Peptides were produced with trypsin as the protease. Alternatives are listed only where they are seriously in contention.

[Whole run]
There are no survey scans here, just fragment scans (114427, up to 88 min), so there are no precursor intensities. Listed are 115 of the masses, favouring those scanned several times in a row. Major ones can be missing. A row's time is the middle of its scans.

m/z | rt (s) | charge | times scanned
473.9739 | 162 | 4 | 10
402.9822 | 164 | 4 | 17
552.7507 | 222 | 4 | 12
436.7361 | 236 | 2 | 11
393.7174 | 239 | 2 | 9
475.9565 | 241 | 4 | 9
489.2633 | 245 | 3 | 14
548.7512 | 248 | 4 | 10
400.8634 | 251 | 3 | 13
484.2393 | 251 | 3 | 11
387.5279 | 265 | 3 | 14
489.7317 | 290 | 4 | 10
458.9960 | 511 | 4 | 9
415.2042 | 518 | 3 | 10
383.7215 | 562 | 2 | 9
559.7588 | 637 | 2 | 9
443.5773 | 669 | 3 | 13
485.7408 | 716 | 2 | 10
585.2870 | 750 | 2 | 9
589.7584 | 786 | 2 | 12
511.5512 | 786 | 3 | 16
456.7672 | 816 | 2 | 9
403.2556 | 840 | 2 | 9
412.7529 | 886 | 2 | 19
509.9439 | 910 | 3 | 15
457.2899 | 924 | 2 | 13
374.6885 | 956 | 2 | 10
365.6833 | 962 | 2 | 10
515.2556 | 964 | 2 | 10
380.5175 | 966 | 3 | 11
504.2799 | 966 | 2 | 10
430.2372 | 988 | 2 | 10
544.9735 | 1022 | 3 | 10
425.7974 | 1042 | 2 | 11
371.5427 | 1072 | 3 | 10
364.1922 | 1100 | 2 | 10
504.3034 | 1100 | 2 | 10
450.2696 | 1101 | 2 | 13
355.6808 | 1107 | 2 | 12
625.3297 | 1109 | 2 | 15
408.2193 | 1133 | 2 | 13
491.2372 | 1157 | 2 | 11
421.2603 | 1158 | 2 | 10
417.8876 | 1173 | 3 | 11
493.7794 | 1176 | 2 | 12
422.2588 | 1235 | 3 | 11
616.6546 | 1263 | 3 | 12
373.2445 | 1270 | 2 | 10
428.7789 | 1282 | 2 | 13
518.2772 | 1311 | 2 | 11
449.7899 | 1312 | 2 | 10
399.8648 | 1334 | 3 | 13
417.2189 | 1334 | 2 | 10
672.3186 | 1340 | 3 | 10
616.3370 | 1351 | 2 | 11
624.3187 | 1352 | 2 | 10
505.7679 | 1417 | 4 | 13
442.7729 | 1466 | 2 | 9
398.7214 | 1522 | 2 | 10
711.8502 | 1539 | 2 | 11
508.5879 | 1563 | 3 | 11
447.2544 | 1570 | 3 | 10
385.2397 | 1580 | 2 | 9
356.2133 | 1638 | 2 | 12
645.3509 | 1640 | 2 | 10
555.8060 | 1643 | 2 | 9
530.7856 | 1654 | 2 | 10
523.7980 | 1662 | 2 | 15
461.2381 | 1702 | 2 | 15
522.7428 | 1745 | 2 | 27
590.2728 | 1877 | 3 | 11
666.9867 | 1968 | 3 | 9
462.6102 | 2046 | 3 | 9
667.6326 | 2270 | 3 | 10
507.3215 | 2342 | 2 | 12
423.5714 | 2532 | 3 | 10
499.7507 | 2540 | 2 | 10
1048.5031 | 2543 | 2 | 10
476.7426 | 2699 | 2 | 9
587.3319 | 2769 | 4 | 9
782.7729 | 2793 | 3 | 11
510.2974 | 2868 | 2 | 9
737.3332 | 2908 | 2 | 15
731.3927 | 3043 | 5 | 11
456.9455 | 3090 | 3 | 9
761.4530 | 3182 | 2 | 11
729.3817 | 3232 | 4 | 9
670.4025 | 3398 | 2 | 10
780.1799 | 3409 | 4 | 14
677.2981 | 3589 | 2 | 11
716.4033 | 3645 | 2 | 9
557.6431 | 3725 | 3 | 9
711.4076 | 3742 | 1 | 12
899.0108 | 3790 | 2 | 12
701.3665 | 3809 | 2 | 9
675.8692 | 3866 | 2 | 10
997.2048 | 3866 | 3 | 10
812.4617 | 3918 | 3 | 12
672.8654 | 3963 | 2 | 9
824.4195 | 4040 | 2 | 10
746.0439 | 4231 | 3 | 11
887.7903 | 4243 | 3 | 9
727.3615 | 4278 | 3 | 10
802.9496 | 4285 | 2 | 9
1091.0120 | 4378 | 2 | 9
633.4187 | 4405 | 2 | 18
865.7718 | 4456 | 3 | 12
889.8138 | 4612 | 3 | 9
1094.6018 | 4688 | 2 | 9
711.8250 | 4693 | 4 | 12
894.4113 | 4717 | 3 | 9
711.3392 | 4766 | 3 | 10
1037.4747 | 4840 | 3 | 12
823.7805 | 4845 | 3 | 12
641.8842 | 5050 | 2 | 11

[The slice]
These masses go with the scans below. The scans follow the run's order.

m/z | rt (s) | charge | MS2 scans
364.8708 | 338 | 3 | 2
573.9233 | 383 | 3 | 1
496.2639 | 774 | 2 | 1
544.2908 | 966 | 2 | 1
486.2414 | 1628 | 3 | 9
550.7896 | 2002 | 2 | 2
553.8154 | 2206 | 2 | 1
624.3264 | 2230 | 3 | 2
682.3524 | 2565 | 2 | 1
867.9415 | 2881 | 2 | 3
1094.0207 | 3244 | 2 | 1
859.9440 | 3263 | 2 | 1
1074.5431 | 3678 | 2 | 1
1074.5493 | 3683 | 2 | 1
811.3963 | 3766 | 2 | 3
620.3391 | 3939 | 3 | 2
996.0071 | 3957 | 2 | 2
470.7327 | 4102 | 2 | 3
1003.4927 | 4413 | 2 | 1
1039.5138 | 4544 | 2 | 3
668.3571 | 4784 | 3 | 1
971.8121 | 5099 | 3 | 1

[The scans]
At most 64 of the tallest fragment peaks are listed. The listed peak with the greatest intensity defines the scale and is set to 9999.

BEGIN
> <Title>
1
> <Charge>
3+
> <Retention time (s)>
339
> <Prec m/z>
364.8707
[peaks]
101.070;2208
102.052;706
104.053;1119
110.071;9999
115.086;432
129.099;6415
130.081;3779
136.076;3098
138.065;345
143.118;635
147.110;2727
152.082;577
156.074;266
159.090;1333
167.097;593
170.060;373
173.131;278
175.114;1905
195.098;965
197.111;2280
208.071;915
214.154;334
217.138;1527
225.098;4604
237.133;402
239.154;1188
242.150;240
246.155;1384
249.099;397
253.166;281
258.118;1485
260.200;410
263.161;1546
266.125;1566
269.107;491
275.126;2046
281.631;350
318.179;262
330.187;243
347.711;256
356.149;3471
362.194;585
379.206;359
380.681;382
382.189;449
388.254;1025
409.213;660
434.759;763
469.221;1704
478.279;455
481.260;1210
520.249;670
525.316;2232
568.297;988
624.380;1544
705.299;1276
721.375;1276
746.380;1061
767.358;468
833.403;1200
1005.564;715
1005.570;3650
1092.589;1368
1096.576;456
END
Top candidate: SHMLVHQLK (prob. 99%)
Peak annotations:
- immonium Q, 101.070
- immonium M, 104.053
- immonium H, 110.071
- y1, 147.110
- b2, 225.098
- y2, 260.200
- y4(2+), 263.161
- HQL internal, 379.206
- HML internal, 382.189
- y3, 388.254
- y7(2+), 434.759
- b4, 469.221
- LVHQ internal, 478.279
- HMLV internal, 481.260
- y4, 525.316
- b5, 568.297
- y5, 624.380
- b7, 833.403
- y8, 1005.564

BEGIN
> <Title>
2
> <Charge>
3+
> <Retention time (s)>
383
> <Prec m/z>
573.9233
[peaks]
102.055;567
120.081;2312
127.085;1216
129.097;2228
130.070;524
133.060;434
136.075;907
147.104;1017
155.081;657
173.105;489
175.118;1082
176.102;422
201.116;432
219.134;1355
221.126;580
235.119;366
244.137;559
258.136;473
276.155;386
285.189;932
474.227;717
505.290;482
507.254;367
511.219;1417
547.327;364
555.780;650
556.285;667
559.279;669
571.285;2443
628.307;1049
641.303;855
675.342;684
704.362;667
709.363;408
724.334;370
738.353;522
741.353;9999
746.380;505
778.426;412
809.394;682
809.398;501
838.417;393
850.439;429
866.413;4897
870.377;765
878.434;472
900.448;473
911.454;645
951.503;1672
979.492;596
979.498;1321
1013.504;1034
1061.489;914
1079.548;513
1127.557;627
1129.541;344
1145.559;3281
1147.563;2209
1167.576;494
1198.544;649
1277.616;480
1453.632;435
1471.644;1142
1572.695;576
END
Top candidate: FTSGEHGNADTEDIAR (prob. 90%)
Peak annotations:
- immonium E, 102.055
- immonium F, 120.081
- y1, 175.118
- a2, 221.126
- y6, 704.362
- y10, 1061.489
- y11, 1198.544
- y14-18, 1453.632
- y14, 1471.644
- y15, 1572.695

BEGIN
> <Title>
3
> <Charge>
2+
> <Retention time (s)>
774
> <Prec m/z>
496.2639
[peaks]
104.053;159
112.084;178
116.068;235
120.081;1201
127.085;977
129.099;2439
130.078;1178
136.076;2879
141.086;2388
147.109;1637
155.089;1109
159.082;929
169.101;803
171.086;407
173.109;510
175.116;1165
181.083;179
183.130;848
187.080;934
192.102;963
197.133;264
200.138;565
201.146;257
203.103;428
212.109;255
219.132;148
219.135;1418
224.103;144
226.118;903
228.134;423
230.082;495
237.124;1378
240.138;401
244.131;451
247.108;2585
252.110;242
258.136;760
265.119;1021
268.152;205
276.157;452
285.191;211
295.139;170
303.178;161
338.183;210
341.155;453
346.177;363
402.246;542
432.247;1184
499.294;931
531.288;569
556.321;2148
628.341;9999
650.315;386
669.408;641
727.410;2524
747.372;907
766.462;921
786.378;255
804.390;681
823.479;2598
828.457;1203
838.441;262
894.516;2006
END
Top candidate: YTVPENIR (prob. 99%)
Peak annotations:
- immonium Y, 136.076
- y1, 175.116
- a2, 237.124
- b2-18, 247.108
- b2, 265.119
- b3-18, 346.177
- y3, 402.246
- y4, 531.288
- y5, 628.341
- y6, 727.410
- y7, 828.457

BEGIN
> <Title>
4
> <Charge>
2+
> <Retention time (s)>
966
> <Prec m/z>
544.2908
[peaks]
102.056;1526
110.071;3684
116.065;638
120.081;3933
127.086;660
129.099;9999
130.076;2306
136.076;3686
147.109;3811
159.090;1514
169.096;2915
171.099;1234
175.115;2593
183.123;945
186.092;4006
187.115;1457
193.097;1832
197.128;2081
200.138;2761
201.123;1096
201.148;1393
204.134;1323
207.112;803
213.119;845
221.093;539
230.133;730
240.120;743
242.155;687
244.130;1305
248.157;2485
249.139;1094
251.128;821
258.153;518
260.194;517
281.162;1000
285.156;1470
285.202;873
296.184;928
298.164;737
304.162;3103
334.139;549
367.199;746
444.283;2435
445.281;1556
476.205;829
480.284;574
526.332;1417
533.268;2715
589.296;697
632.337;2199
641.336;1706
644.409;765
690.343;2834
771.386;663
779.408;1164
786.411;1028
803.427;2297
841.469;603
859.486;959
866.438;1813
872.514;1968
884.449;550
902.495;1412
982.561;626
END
Top candidate: ANVETQIQGK (prob. 60%)
Peak annotations:
- immonium E, 102.056
- y2, 204.134
- b3, 285.156
- y4, 445.281
- y7, 803.427
- b8-18, 866.438
- b8, 884.449
- y8, 902.495

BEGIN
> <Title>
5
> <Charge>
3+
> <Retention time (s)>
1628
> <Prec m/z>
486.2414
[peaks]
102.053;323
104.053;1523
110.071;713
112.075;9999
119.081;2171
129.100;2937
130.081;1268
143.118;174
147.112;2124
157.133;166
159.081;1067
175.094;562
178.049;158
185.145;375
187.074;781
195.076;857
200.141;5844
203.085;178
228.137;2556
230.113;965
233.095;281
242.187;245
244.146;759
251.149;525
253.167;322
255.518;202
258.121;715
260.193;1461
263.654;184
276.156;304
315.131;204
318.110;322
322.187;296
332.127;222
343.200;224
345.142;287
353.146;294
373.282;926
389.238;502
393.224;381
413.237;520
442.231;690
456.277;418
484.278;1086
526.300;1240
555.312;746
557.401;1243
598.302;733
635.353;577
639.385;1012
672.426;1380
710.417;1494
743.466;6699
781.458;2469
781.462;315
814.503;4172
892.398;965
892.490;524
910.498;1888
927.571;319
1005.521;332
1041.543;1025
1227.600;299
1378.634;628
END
Top candidate: TQDAMEAALHLEK (prob. 99%)
Peak annotations:
- immonium M, 104.053
- immonium H, 110.071
- y1, 147.112
- b2, 230.113
- y4(2+), 263.654
- y2, 276.156
- QDA internal, 315.131
- DAM internal, 318.110
- ALH internal, 322.187
- AME internal, 332.127
- b3, 345.142
- y3, 389.238
- AALH internal, 393.224
- y4, 526.300
- y5, 639.385
- y6, 710.417
- y7, 781.458
- y8-18, 892.490
- y8, 910.498
- y9, 1041.543
- y11, 1227.600

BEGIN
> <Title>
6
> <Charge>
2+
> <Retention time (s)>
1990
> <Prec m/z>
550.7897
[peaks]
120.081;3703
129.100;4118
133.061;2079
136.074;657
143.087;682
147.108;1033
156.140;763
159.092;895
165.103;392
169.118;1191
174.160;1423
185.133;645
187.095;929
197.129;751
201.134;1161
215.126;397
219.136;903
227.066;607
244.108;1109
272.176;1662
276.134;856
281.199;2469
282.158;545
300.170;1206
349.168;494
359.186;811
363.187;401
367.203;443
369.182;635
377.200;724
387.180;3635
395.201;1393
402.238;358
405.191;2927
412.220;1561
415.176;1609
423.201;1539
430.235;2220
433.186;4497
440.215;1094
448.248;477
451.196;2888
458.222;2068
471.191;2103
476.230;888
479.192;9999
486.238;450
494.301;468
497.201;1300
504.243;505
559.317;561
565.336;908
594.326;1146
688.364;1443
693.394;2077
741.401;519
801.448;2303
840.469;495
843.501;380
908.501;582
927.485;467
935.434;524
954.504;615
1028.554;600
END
Top candidate: VPPSIAQFQN (prob. 80%)
Peak annotations:
- immonium F, 120.081
- y1, 133.061
- b2, 197.129
- b5, 494.301
- b6, 565.336
- b7, 693.394
- b8, 840.469

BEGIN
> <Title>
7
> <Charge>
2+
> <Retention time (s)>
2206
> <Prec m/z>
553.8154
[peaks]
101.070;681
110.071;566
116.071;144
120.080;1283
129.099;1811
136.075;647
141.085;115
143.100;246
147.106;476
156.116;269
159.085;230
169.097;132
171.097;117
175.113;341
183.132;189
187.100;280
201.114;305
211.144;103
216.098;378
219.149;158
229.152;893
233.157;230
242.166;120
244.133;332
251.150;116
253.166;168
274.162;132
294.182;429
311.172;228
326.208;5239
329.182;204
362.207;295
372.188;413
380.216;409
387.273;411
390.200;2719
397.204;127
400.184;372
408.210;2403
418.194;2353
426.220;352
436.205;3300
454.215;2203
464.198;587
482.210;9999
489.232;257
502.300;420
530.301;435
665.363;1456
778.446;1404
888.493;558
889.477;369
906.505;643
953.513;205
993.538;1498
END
Top candidate: ISQLYDIVR (prob. 90%); else LSQLYDIVR (prob. 5%)
I/L variants: identical fragment masses.
Peak annotations (top candidate):
- immonium Q, 101.070
- immonium Y, 136.075
- b3-18, 311.172
- b3, 329.182
- y3, 387.273
- y4, 502.300
- y5, 665.363
- y6, 778.446
- y7-18, 888.493
- y7-17, 889.477
- y7, 906.505
- y8, 993.538

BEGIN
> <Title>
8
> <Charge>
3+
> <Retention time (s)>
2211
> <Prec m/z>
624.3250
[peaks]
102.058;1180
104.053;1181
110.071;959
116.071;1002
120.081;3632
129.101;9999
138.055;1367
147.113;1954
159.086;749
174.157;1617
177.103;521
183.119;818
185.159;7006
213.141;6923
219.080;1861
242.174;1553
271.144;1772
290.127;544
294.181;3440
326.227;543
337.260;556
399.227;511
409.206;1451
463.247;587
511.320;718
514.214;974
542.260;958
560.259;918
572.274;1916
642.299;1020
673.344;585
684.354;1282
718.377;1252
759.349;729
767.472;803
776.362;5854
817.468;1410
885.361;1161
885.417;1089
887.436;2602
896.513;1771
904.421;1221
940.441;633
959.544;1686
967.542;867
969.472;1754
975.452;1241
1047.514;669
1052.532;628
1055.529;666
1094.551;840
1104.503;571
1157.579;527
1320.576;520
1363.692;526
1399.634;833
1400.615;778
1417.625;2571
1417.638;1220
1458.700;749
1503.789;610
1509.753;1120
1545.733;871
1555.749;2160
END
Top candidate: IVIKPSEEAQGFYDFK (prob. 99%)
Peak annotations:
- immonium F, 120.081
- y1-18, 129.101
- y1, 147.113
- y2, 294.181
- y3, 409.206
- PSEEA internal, 514.214
- y4, 572.274
- y6-17, 759.349
- b7, 767.472
- y6, 776.362
- b8, 896.513
- y7, 904.421
- b9, 967.542
- y8, 975.452
- y9, 1104.503
- y11, 1320.576
- y12-18, 1399.634
- y12-17, 1400.615
- y12, 1417.625
- y13, 1545.733

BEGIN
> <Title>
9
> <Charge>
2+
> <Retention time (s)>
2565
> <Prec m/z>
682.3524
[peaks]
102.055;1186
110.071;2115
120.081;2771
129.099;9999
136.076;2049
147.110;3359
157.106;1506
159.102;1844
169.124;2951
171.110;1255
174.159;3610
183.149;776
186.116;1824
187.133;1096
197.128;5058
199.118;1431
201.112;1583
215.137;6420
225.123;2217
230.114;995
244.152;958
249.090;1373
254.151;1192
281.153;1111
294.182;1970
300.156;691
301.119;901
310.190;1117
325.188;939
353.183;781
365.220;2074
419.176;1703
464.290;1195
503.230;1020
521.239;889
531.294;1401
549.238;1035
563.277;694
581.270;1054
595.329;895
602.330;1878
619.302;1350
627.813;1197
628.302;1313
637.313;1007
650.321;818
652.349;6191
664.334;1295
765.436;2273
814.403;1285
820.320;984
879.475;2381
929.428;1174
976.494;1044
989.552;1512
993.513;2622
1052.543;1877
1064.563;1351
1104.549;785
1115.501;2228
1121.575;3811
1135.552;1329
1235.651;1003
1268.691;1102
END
Top candidate: ELGANNIGMVAFK (prob. 99%)
Peak annotations:
- a1, 102.055
- immonium F, 120.081
- y1, 147.110
- a2, 215.137
- b2-18, 225.123
- y2, 294.182
- b3, 300.156
- b4-18, 353.183
- y3, 365.220
- y4, 464.290
- b6-18, 581.270
- y5, 595.329
- y6, 652.349
- y7, 765.436
- y8, 879.475
- y9-17, 976.494
- y9, 993.513
- y10, 1064.563
- y11-17, 1104.549
- y11, 1121.575

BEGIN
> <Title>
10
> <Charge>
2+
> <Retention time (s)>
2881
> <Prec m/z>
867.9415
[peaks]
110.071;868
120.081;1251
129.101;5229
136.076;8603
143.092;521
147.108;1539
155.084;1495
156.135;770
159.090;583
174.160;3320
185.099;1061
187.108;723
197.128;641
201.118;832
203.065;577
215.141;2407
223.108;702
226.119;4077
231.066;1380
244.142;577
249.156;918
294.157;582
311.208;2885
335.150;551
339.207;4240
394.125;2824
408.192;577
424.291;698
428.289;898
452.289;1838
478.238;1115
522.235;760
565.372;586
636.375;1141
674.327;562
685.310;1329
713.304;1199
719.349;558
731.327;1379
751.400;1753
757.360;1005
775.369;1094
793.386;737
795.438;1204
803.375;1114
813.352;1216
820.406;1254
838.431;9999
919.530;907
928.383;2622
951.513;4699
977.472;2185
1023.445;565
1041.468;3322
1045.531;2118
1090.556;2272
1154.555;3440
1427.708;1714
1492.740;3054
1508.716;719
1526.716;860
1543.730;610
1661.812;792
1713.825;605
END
Top candidate: EIPGAIILDQYNNM[Oxidation]K (prob. 98%)
Peak annotations:
- y1-18, 129.101
- immonium Y, 136.076
- a2, 215.141
- PGA internal, 226.119
- y3, 408.192
- PGAII internal, 452.289
- y4, 522.235
- PGAIIL internal, 565.372
- y6, 813.352
- y7, 928.383
- y8-64, 977.472
- y8-18, 1023.445
- y8, 1041.468
- y9-64, 1090.556
- y9, 1154.555
- y13, 1492.740

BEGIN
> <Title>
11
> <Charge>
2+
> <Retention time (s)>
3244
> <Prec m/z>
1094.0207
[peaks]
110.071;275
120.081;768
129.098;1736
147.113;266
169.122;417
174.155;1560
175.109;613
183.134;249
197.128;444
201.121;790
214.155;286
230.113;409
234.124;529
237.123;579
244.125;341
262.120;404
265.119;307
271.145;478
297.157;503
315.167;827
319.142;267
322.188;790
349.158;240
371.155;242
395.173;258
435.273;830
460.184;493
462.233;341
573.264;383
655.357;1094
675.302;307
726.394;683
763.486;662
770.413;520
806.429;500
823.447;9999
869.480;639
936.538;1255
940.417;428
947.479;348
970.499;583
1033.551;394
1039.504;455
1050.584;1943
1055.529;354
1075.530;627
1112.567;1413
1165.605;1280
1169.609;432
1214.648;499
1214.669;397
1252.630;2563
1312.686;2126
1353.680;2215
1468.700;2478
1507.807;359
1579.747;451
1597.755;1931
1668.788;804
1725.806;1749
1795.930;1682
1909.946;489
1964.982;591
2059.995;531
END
Top candidate: LSNFGAEDTSDNLPAGYIFR (prob. 99%)
Peak annotations:
- immonium F, 120.081
- b2, 201.121
- NF-28 internal, 234.124
- NF internal, 262.120
- b3-18, 297.157
- b3, 315.167
- NFG internal, 319.142
- y2, 322.188
- y3, 435.273
- b4, 462.233
- b6-17, 573.264
- y5, 655.357
- y6, 726.394
- y7-17, 806.429
- y7, 823.447
- y8, 936.538
- y9-17, 1033.551
- y9, 1050.584
- y10, 1165.605
- y11, 1252.630
- y12, 1353.680
- y13, 1468.700
- y14-18, 1579.747
- y14, 1597.755
- y15, 1668.788
- y16, 1725.806

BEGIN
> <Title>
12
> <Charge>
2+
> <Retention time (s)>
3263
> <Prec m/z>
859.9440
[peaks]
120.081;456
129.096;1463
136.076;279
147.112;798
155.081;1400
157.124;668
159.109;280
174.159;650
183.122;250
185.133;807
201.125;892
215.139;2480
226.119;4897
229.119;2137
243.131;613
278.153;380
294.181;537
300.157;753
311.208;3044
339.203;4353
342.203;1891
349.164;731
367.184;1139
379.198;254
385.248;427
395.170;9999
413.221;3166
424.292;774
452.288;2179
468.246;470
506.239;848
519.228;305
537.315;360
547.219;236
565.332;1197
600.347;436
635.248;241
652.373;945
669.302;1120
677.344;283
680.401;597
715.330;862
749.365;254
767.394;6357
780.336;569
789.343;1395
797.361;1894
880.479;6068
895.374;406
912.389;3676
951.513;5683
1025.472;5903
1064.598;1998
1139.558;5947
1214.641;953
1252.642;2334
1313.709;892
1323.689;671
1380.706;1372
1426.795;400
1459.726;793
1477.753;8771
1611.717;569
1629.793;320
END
Compared with scan 10, the neutral mass is about 16.00 Da lighter. Shifted by that mass: scan 10's y4 to 506.239, y6 to 797.361, y7 to 912.389, y8 to 1025.472.
Top candidate: EIPGAIILDQYNNMK (prob. 98%)
Peak annotations:
- immonium Y, 136.076
- y1, 147.112
- a2, 215.139
- b2, 243.131
- y2, 278.153
- b4-18, 379.198
- b5, 468.246
- y4, 506.239
- y5, 669.302
- y6-17, 780.336
- y6, 797.361
- y7, 912.389
- y8, 1025.472
- y13-17, 1459.726

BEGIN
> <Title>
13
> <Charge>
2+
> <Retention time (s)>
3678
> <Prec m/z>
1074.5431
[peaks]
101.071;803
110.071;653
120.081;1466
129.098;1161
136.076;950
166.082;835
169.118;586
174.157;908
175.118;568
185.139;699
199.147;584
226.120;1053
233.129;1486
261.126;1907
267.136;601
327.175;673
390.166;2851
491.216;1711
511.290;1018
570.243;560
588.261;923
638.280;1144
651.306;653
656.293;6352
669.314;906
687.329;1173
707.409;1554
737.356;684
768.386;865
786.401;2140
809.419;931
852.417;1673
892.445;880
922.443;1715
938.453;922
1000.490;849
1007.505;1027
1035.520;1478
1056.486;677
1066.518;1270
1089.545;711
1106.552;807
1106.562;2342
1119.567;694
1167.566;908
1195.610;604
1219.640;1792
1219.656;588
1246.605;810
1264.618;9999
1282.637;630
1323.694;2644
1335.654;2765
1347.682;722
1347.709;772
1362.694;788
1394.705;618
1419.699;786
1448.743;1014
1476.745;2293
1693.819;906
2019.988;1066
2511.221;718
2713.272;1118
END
Top candidate: VVSTEGNVPQTLAPVPYETF (prob. 90%)
Peak annotations:
- immonium Q, 101.071
- immonium F, 120.081
- immonium Y, 136.076
- b2, 199.147
- y2, 267.136
- PYE internal, 390.166
- PYET internal, 491.216
- PQTLA internal, 511.290
- y5-18, 638.280
- y5, 656.293
- b7-18, 669.314
- b7, 687.329
- y6-18, 737.356
- b8-18, 768.386
- b8, 786.401
- y7, 852.417
- y10-18, 1119.567
- y12, 1362.694

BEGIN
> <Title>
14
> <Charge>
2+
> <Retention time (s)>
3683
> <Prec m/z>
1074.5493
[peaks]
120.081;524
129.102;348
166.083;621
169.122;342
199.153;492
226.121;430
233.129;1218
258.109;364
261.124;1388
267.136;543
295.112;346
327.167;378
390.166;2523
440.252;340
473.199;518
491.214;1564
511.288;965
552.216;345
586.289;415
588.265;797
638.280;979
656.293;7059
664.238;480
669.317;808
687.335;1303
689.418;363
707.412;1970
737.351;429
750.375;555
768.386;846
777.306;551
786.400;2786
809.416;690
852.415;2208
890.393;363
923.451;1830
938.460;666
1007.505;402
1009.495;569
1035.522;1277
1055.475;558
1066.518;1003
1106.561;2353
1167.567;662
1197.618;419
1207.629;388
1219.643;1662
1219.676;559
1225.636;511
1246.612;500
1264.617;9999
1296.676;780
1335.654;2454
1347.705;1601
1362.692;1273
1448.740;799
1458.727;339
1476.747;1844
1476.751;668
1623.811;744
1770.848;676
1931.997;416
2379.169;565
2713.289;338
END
Same precursor as scan 13 and at about the same time. Shared peaks include scan 13's b7, b8, y2, y5, y7 and y12.
Top candidate: VVSTEGNVPQTLAPVPYETF (prob. 90%)
Peak annotations:
- immonium F, 120.081
- y1, 166.083
- y2, 267.136
- PQT internal, 327.167
- PYE internal, 390.166
- PQTL internal, 440.252
- PYET internal, 491.214
- PQTLA internal, 511.288
- PVPYE internal, 586.289
- y5-18, 638.280
- y5, 656.293
- b7-18, 669.317
- b7, 687.335
- y6-18, 737.351
- b8-18, 768.386
- b8, 786.400
- y7, 852.415
- y8, 923.451
- b12-18, 1207.629
- b12, 1225.636
- b13, 1296.676
- y12, 1362.692

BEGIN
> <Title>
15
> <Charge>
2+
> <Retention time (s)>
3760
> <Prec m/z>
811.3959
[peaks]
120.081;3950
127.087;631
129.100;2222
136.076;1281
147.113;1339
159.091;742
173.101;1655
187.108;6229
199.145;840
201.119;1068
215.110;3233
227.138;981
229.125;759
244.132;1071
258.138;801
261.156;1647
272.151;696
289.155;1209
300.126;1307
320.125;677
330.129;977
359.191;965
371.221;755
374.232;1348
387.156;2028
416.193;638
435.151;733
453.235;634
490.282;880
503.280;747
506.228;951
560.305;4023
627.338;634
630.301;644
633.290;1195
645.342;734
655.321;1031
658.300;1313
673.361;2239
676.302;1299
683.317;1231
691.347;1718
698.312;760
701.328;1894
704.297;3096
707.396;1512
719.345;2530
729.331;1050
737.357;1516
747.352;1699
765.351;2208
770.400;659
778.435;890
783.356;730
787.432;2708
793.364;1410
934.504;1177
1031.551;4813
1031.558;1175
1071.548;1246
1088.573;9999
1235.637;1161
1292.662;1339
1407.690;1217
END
Top candidate: DVDGFGPFNIGELNK (prob. 99%)
Peak annotations:
- immonium F, 120.081
- y1, 147.113
- a2, 187.108
- y2, 261.156
- DGF internal, 320.125
- b3, 330.129
- GPFN internal, 416.193
- y4, 503.280
- y5, 560.305
- y7-17, 770.400
- y7, 787.432
- y8, 934.504
- y9, 1031.551
- y10-17, 1071.548
- y10, 1088.573
- y11, 1235.637
- y12, 1292.662
- y13, 1407.690

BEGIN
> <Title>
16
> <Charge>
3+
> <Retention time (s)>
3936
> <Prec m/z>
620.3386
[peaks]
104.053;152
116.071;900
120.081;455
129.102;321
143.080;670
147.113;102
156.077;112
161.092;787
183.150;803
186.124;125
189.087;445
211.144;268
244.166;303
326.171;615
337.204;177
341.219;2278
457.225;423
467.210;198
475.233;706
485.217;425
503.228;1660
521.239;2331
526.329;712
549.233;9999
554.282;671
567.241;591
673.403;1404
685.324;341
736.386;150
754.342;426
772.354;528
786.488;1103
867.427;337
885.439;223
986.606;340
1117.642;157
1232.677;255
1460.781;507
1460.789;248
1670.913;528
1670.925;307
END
Top candidate: STPIDLDMSILFGKPPK (prob. 99%)
Peak annotations:
- immonium M, 104.053
- immonium F, 120.081
- y1-18, 129.102
- y1, 147.113
- a2, 161.092
- b2, 189.087
- y2, 244.166
- PID internal, 326.171
- y6(2+), 337.204
- y3, 341.219
- PIDLD internal, 554.282
- y6, 673.403
- PIDLDM internal, 685.324
- y7, 786.488
- y9, 986.606
- y10, 1117.642
- y11, 1232.677
- y13, 1460.781
- y15, 1670.913

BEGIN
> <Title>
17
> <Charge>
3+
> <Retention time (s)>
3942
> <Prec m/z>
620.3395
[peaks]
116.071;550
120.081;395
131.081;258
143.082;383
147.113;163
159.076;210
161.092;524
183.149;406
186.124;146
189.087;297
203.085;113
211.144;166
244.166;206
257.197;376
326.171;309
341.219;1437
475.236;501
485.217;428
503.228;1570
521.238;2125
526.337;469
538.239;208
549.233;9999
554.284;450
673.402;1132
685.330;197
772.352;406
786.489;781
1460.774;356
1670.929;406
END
Same precursor as scan 16 and at about the same time. Shared peaks include that scan's b2, y1, y2, y3, y6, y7, y13 and y15.
Top candidate: STPIDLDMSILFGKPPK (prob. 99%)
Peak annotations:
- immonium F, 120.081
- y1, 147.113
- a2, 161.092
- b2, 189.087
- y2, 244.166
- PID internal, 326.171
- y3, 341.219
- y5, 526.337
- PIDLD internal, 554.284
- y6, 673.402
- y7, 786.489
- y13, 1460.774
- y15, 1670.929

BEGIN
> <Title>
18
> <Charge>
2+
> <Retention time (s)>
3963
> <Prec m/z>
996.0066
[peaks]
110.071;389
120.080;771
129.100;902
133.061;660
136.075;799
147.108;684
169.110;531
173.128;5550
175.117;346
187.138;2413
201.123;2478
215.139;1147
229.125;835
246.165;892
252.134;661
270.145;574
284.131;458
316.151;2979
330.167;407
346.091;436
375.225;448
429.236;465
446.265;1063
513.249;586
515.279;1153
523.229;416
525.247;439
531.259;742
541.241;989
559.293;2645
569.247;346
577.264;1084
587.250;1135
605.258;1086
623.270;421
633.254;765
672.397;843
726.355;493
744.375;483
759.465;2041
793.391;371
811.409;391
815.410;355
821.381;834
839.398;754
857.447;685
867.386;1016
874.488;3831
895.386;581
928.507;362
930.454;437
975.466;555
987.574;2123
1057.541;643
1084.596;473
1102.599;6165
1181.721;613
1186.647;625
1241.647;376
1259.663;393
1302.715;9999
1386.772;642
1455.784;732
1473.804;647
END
Top candidate: no confident match

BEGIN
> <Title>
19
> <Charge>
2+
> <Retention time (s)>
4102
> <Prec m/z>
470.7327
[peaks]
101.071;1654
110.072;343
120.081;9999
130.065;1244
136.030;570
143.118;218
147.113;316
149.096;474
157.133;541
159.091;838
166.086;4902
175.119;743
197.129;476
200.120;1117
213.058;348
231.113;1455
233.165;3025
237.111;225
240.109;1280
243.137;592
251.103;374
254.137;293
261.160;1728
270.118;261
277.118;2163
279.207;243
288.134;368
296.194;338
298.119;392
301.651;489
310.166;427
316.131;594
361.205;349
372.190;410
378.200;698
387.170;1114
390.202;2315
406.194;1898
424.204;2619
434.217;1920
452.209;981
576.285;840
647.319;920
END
Top candidate: FIEWAQF (prob. 95%)
Peak annotations:
- immonium Q, 101.071
- immonium F, 120.081
- immonium W, 159.091
- y1, 166.086
- a2, 233.165
- b2, 261.160
- y2-17, 277.118
- EW-28 internal, 288.134
- EW-18 internal, 298.119
- EW internal, 316.131
- b3-18, 372.190
- b3, 390.202
- b4, 576.285
- b5, 647.319

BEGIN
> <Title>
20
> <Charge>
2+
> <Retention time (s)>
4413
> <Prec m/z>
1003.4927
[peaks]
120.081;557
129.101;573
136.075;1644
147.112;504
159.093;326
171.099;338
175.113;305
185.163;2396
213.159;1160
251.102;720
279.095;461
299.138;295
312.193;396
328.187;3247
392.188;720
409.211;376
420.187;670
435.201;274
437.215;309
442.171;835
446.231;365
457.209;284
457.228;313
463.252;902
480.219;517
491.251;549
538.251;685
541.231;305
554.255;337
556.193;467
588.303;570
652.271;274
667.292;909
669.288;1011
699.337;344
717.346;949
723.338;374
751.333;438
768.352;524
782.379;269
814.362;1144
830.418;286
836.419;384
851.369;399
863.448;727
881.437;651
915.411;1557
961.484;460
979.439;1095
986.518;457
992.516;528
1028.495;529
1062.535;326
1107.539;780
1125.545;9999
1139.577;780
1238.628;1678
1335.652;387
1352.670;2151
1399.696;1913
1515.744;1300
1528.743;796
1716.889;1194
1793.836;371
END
Top candidate: VIDYYNLPLTFEEFDK (prob. 99%)
Peak annotations:
- immonium F, 120.081
- y1-18, 129.101
- immonium Y, 136.075
- y1, 147.112
- a2, 185.163
- b2, 213.159
- DY-28 internal, 251.102
- DY internal, 279.095
- PLT internal, 312.193
- b3, 328.187
- y3-17, 392.188
- y3, 409.211
- a4, 463.252
- b4, 491.251
- y4, 538.251
- PLTFE internal, 588.303
- y5, 667.292
- PLTFEE internal, 717.346
- b6-17, 751.333
- b6, 768.352
- y6, 814.362
- b7, 881.437
- y7, 915.411
- y8, 1028.495
- y9-18, 1107.539
- y9, 1125.545
- y10, 1238.628
- y11-17, 1335.652
- y11, 1352.670
- y12, 1515.744
- y14, 1793.836

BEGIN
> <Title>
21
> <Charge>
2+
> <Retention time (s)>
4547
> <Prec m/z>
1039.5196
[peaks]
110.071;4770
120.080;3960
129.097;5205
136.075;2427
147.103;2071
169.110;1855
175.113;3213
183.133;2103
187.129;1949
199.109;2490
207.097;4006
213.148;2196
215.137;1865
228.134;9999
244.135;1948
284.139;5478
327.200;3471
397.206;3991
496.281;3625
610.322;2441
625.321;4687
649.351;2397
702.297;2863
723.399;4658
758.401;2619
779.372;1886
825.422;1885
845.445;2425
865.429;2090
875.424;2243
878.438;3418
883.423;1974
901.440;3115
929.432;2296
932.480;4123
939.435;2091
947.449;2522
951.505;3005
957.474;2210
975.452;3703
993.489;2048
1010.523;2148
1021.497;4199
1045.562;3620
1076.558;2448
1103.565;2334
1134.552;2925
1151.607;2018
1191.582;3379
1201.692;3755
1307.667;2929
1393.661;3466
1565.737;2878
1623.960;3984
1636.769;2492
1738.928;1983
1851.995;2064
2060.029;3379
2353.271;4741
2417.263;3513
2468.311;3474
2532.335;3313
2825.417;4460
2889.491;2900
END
Top candidate: IGTGLAATSDDAQDIHHSIR (prob. 90%)
Peak annotations:
- immonium H, 110.071
- y5, 649.351
- y16(2+), 875.424
- y9, 1076.558
- y10, 1191.582
- y12, 1393.661
- y14, 1565.737
- y15, 1636.769

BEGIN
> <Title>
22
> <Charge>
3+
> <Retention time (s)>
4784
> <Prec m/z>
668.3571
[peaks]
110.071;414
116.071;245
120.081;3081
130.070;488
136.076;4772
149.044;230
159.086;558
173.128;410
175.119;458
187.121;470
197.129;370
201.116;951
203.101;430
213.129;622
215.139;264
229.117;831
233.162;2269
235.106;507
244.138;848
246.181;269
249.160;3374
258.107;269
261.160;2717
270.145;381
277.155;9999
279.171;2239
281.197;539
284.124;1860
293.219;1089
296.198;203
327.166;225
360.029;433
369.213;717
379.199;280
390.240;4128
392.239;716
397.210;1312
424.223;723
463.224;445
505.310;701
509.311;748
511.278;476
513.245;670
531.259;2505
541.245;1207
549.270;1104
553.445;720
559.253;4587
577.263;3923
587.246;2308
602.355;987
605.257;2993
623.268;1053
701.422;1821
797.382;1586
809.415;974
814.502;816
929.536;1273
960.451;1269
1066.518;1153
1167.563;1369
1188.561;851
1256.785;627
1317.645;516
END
Top candidate: KYNLDYYLDIVEQVVK with an M+1 precursor (prob. 95%)
Peak annotations:
- immonium Y, 136.076
- y3(2+), 173.128
- y2, 246.181
- y5, 602.355
- y6, 701.422
- b6, 797.382
- y7, 814.502
- y8, 929.536
- b7, 960.451
- b9, 1188.561

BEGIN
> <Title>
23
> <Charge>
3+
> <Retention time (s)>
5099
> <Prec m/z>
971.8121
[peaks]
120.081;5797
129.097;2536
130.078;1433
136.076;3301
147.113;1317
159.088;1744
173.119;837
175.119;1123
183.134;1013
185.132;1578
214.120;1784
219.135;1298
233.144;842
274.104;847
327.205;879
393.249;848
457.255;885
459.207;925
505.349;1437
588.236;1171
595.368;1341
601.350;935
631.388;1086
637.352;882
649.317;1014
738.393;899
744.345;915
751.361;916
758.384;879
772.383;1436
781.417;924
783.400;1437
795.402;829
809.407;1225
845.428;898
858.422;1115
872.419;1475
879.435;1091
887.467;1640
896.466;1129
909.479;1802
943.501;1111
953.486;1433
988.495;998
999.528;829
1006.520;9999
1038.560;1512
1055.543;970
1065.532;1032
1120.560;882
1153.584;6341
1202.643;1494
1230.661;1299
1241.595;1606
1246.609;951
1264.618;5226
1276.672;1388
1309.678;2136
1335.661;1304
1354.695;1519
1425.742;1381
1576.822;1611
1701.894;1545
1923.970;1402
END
Top candidate: SDAAGWWVGIYNGVQGVFPGNYVELSK (prob. 90%)
Peak annotations:
- immonium F, 120.081
- immonium Y, 136.076
- y1, 147.113
- b3, 274.104
- b6, 588.236
- y6, 738.393
- y16-18(2+), 845.428
- y8, 909.479
- y9-18, 988.495
- y9, 1006.520
- y10, 1153.584
- y12, 1309.678
- y15-17, 1576.822

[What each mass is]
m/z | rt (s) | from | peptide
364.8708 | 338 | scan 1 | SHMLVHQLK
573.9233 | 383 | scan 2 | FTSGEHGNADTEDIAR
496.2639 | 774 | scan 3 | YTVPENIR
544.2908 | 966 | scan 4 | ANVETQIQGK (uncertain)
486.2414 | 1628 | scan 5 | TQDAMEAALHLEK
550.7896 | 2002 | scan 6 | VPPSIAQFQN (uncertain)
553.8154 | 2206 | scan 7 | ISQLYDIVR
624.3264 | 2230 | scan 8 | IVIKPSEEAQGFYDFK
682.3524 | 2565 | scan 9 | ELGANNIGMVAFK
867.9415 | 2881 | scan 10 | EIPGAIILDQYNNM[Oxidation]K
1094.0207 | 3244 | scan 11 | LSNFGAEDTSDNLPAGYIFR
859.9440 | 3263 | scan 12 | EIPGAIILDQYNNMK
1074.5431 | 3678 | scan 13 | VVSTEGNVPQTLAPVPYETF
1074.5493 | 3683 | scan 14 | VVSTEGNVPQTLAPVPYETF
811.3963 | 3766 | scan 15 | DVDGFGPFNIGELNK
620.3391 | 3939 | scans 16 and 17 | STPIDLDMSILFGKPPK
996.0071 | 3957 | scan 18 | unknown
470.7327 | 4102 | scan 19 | FIEWAQF
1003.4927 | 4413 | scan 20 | VIDYYNLPLTFEEFDK
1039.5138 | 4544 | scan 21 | IGTGLAATSDDAQDIHHSIR
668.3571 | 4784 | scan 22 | KYNLDYYLDIVEQVVK with an M+1 precursor
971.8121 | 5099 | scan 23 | SDAAGWWVGIYNGVQGVFPGNYVELSK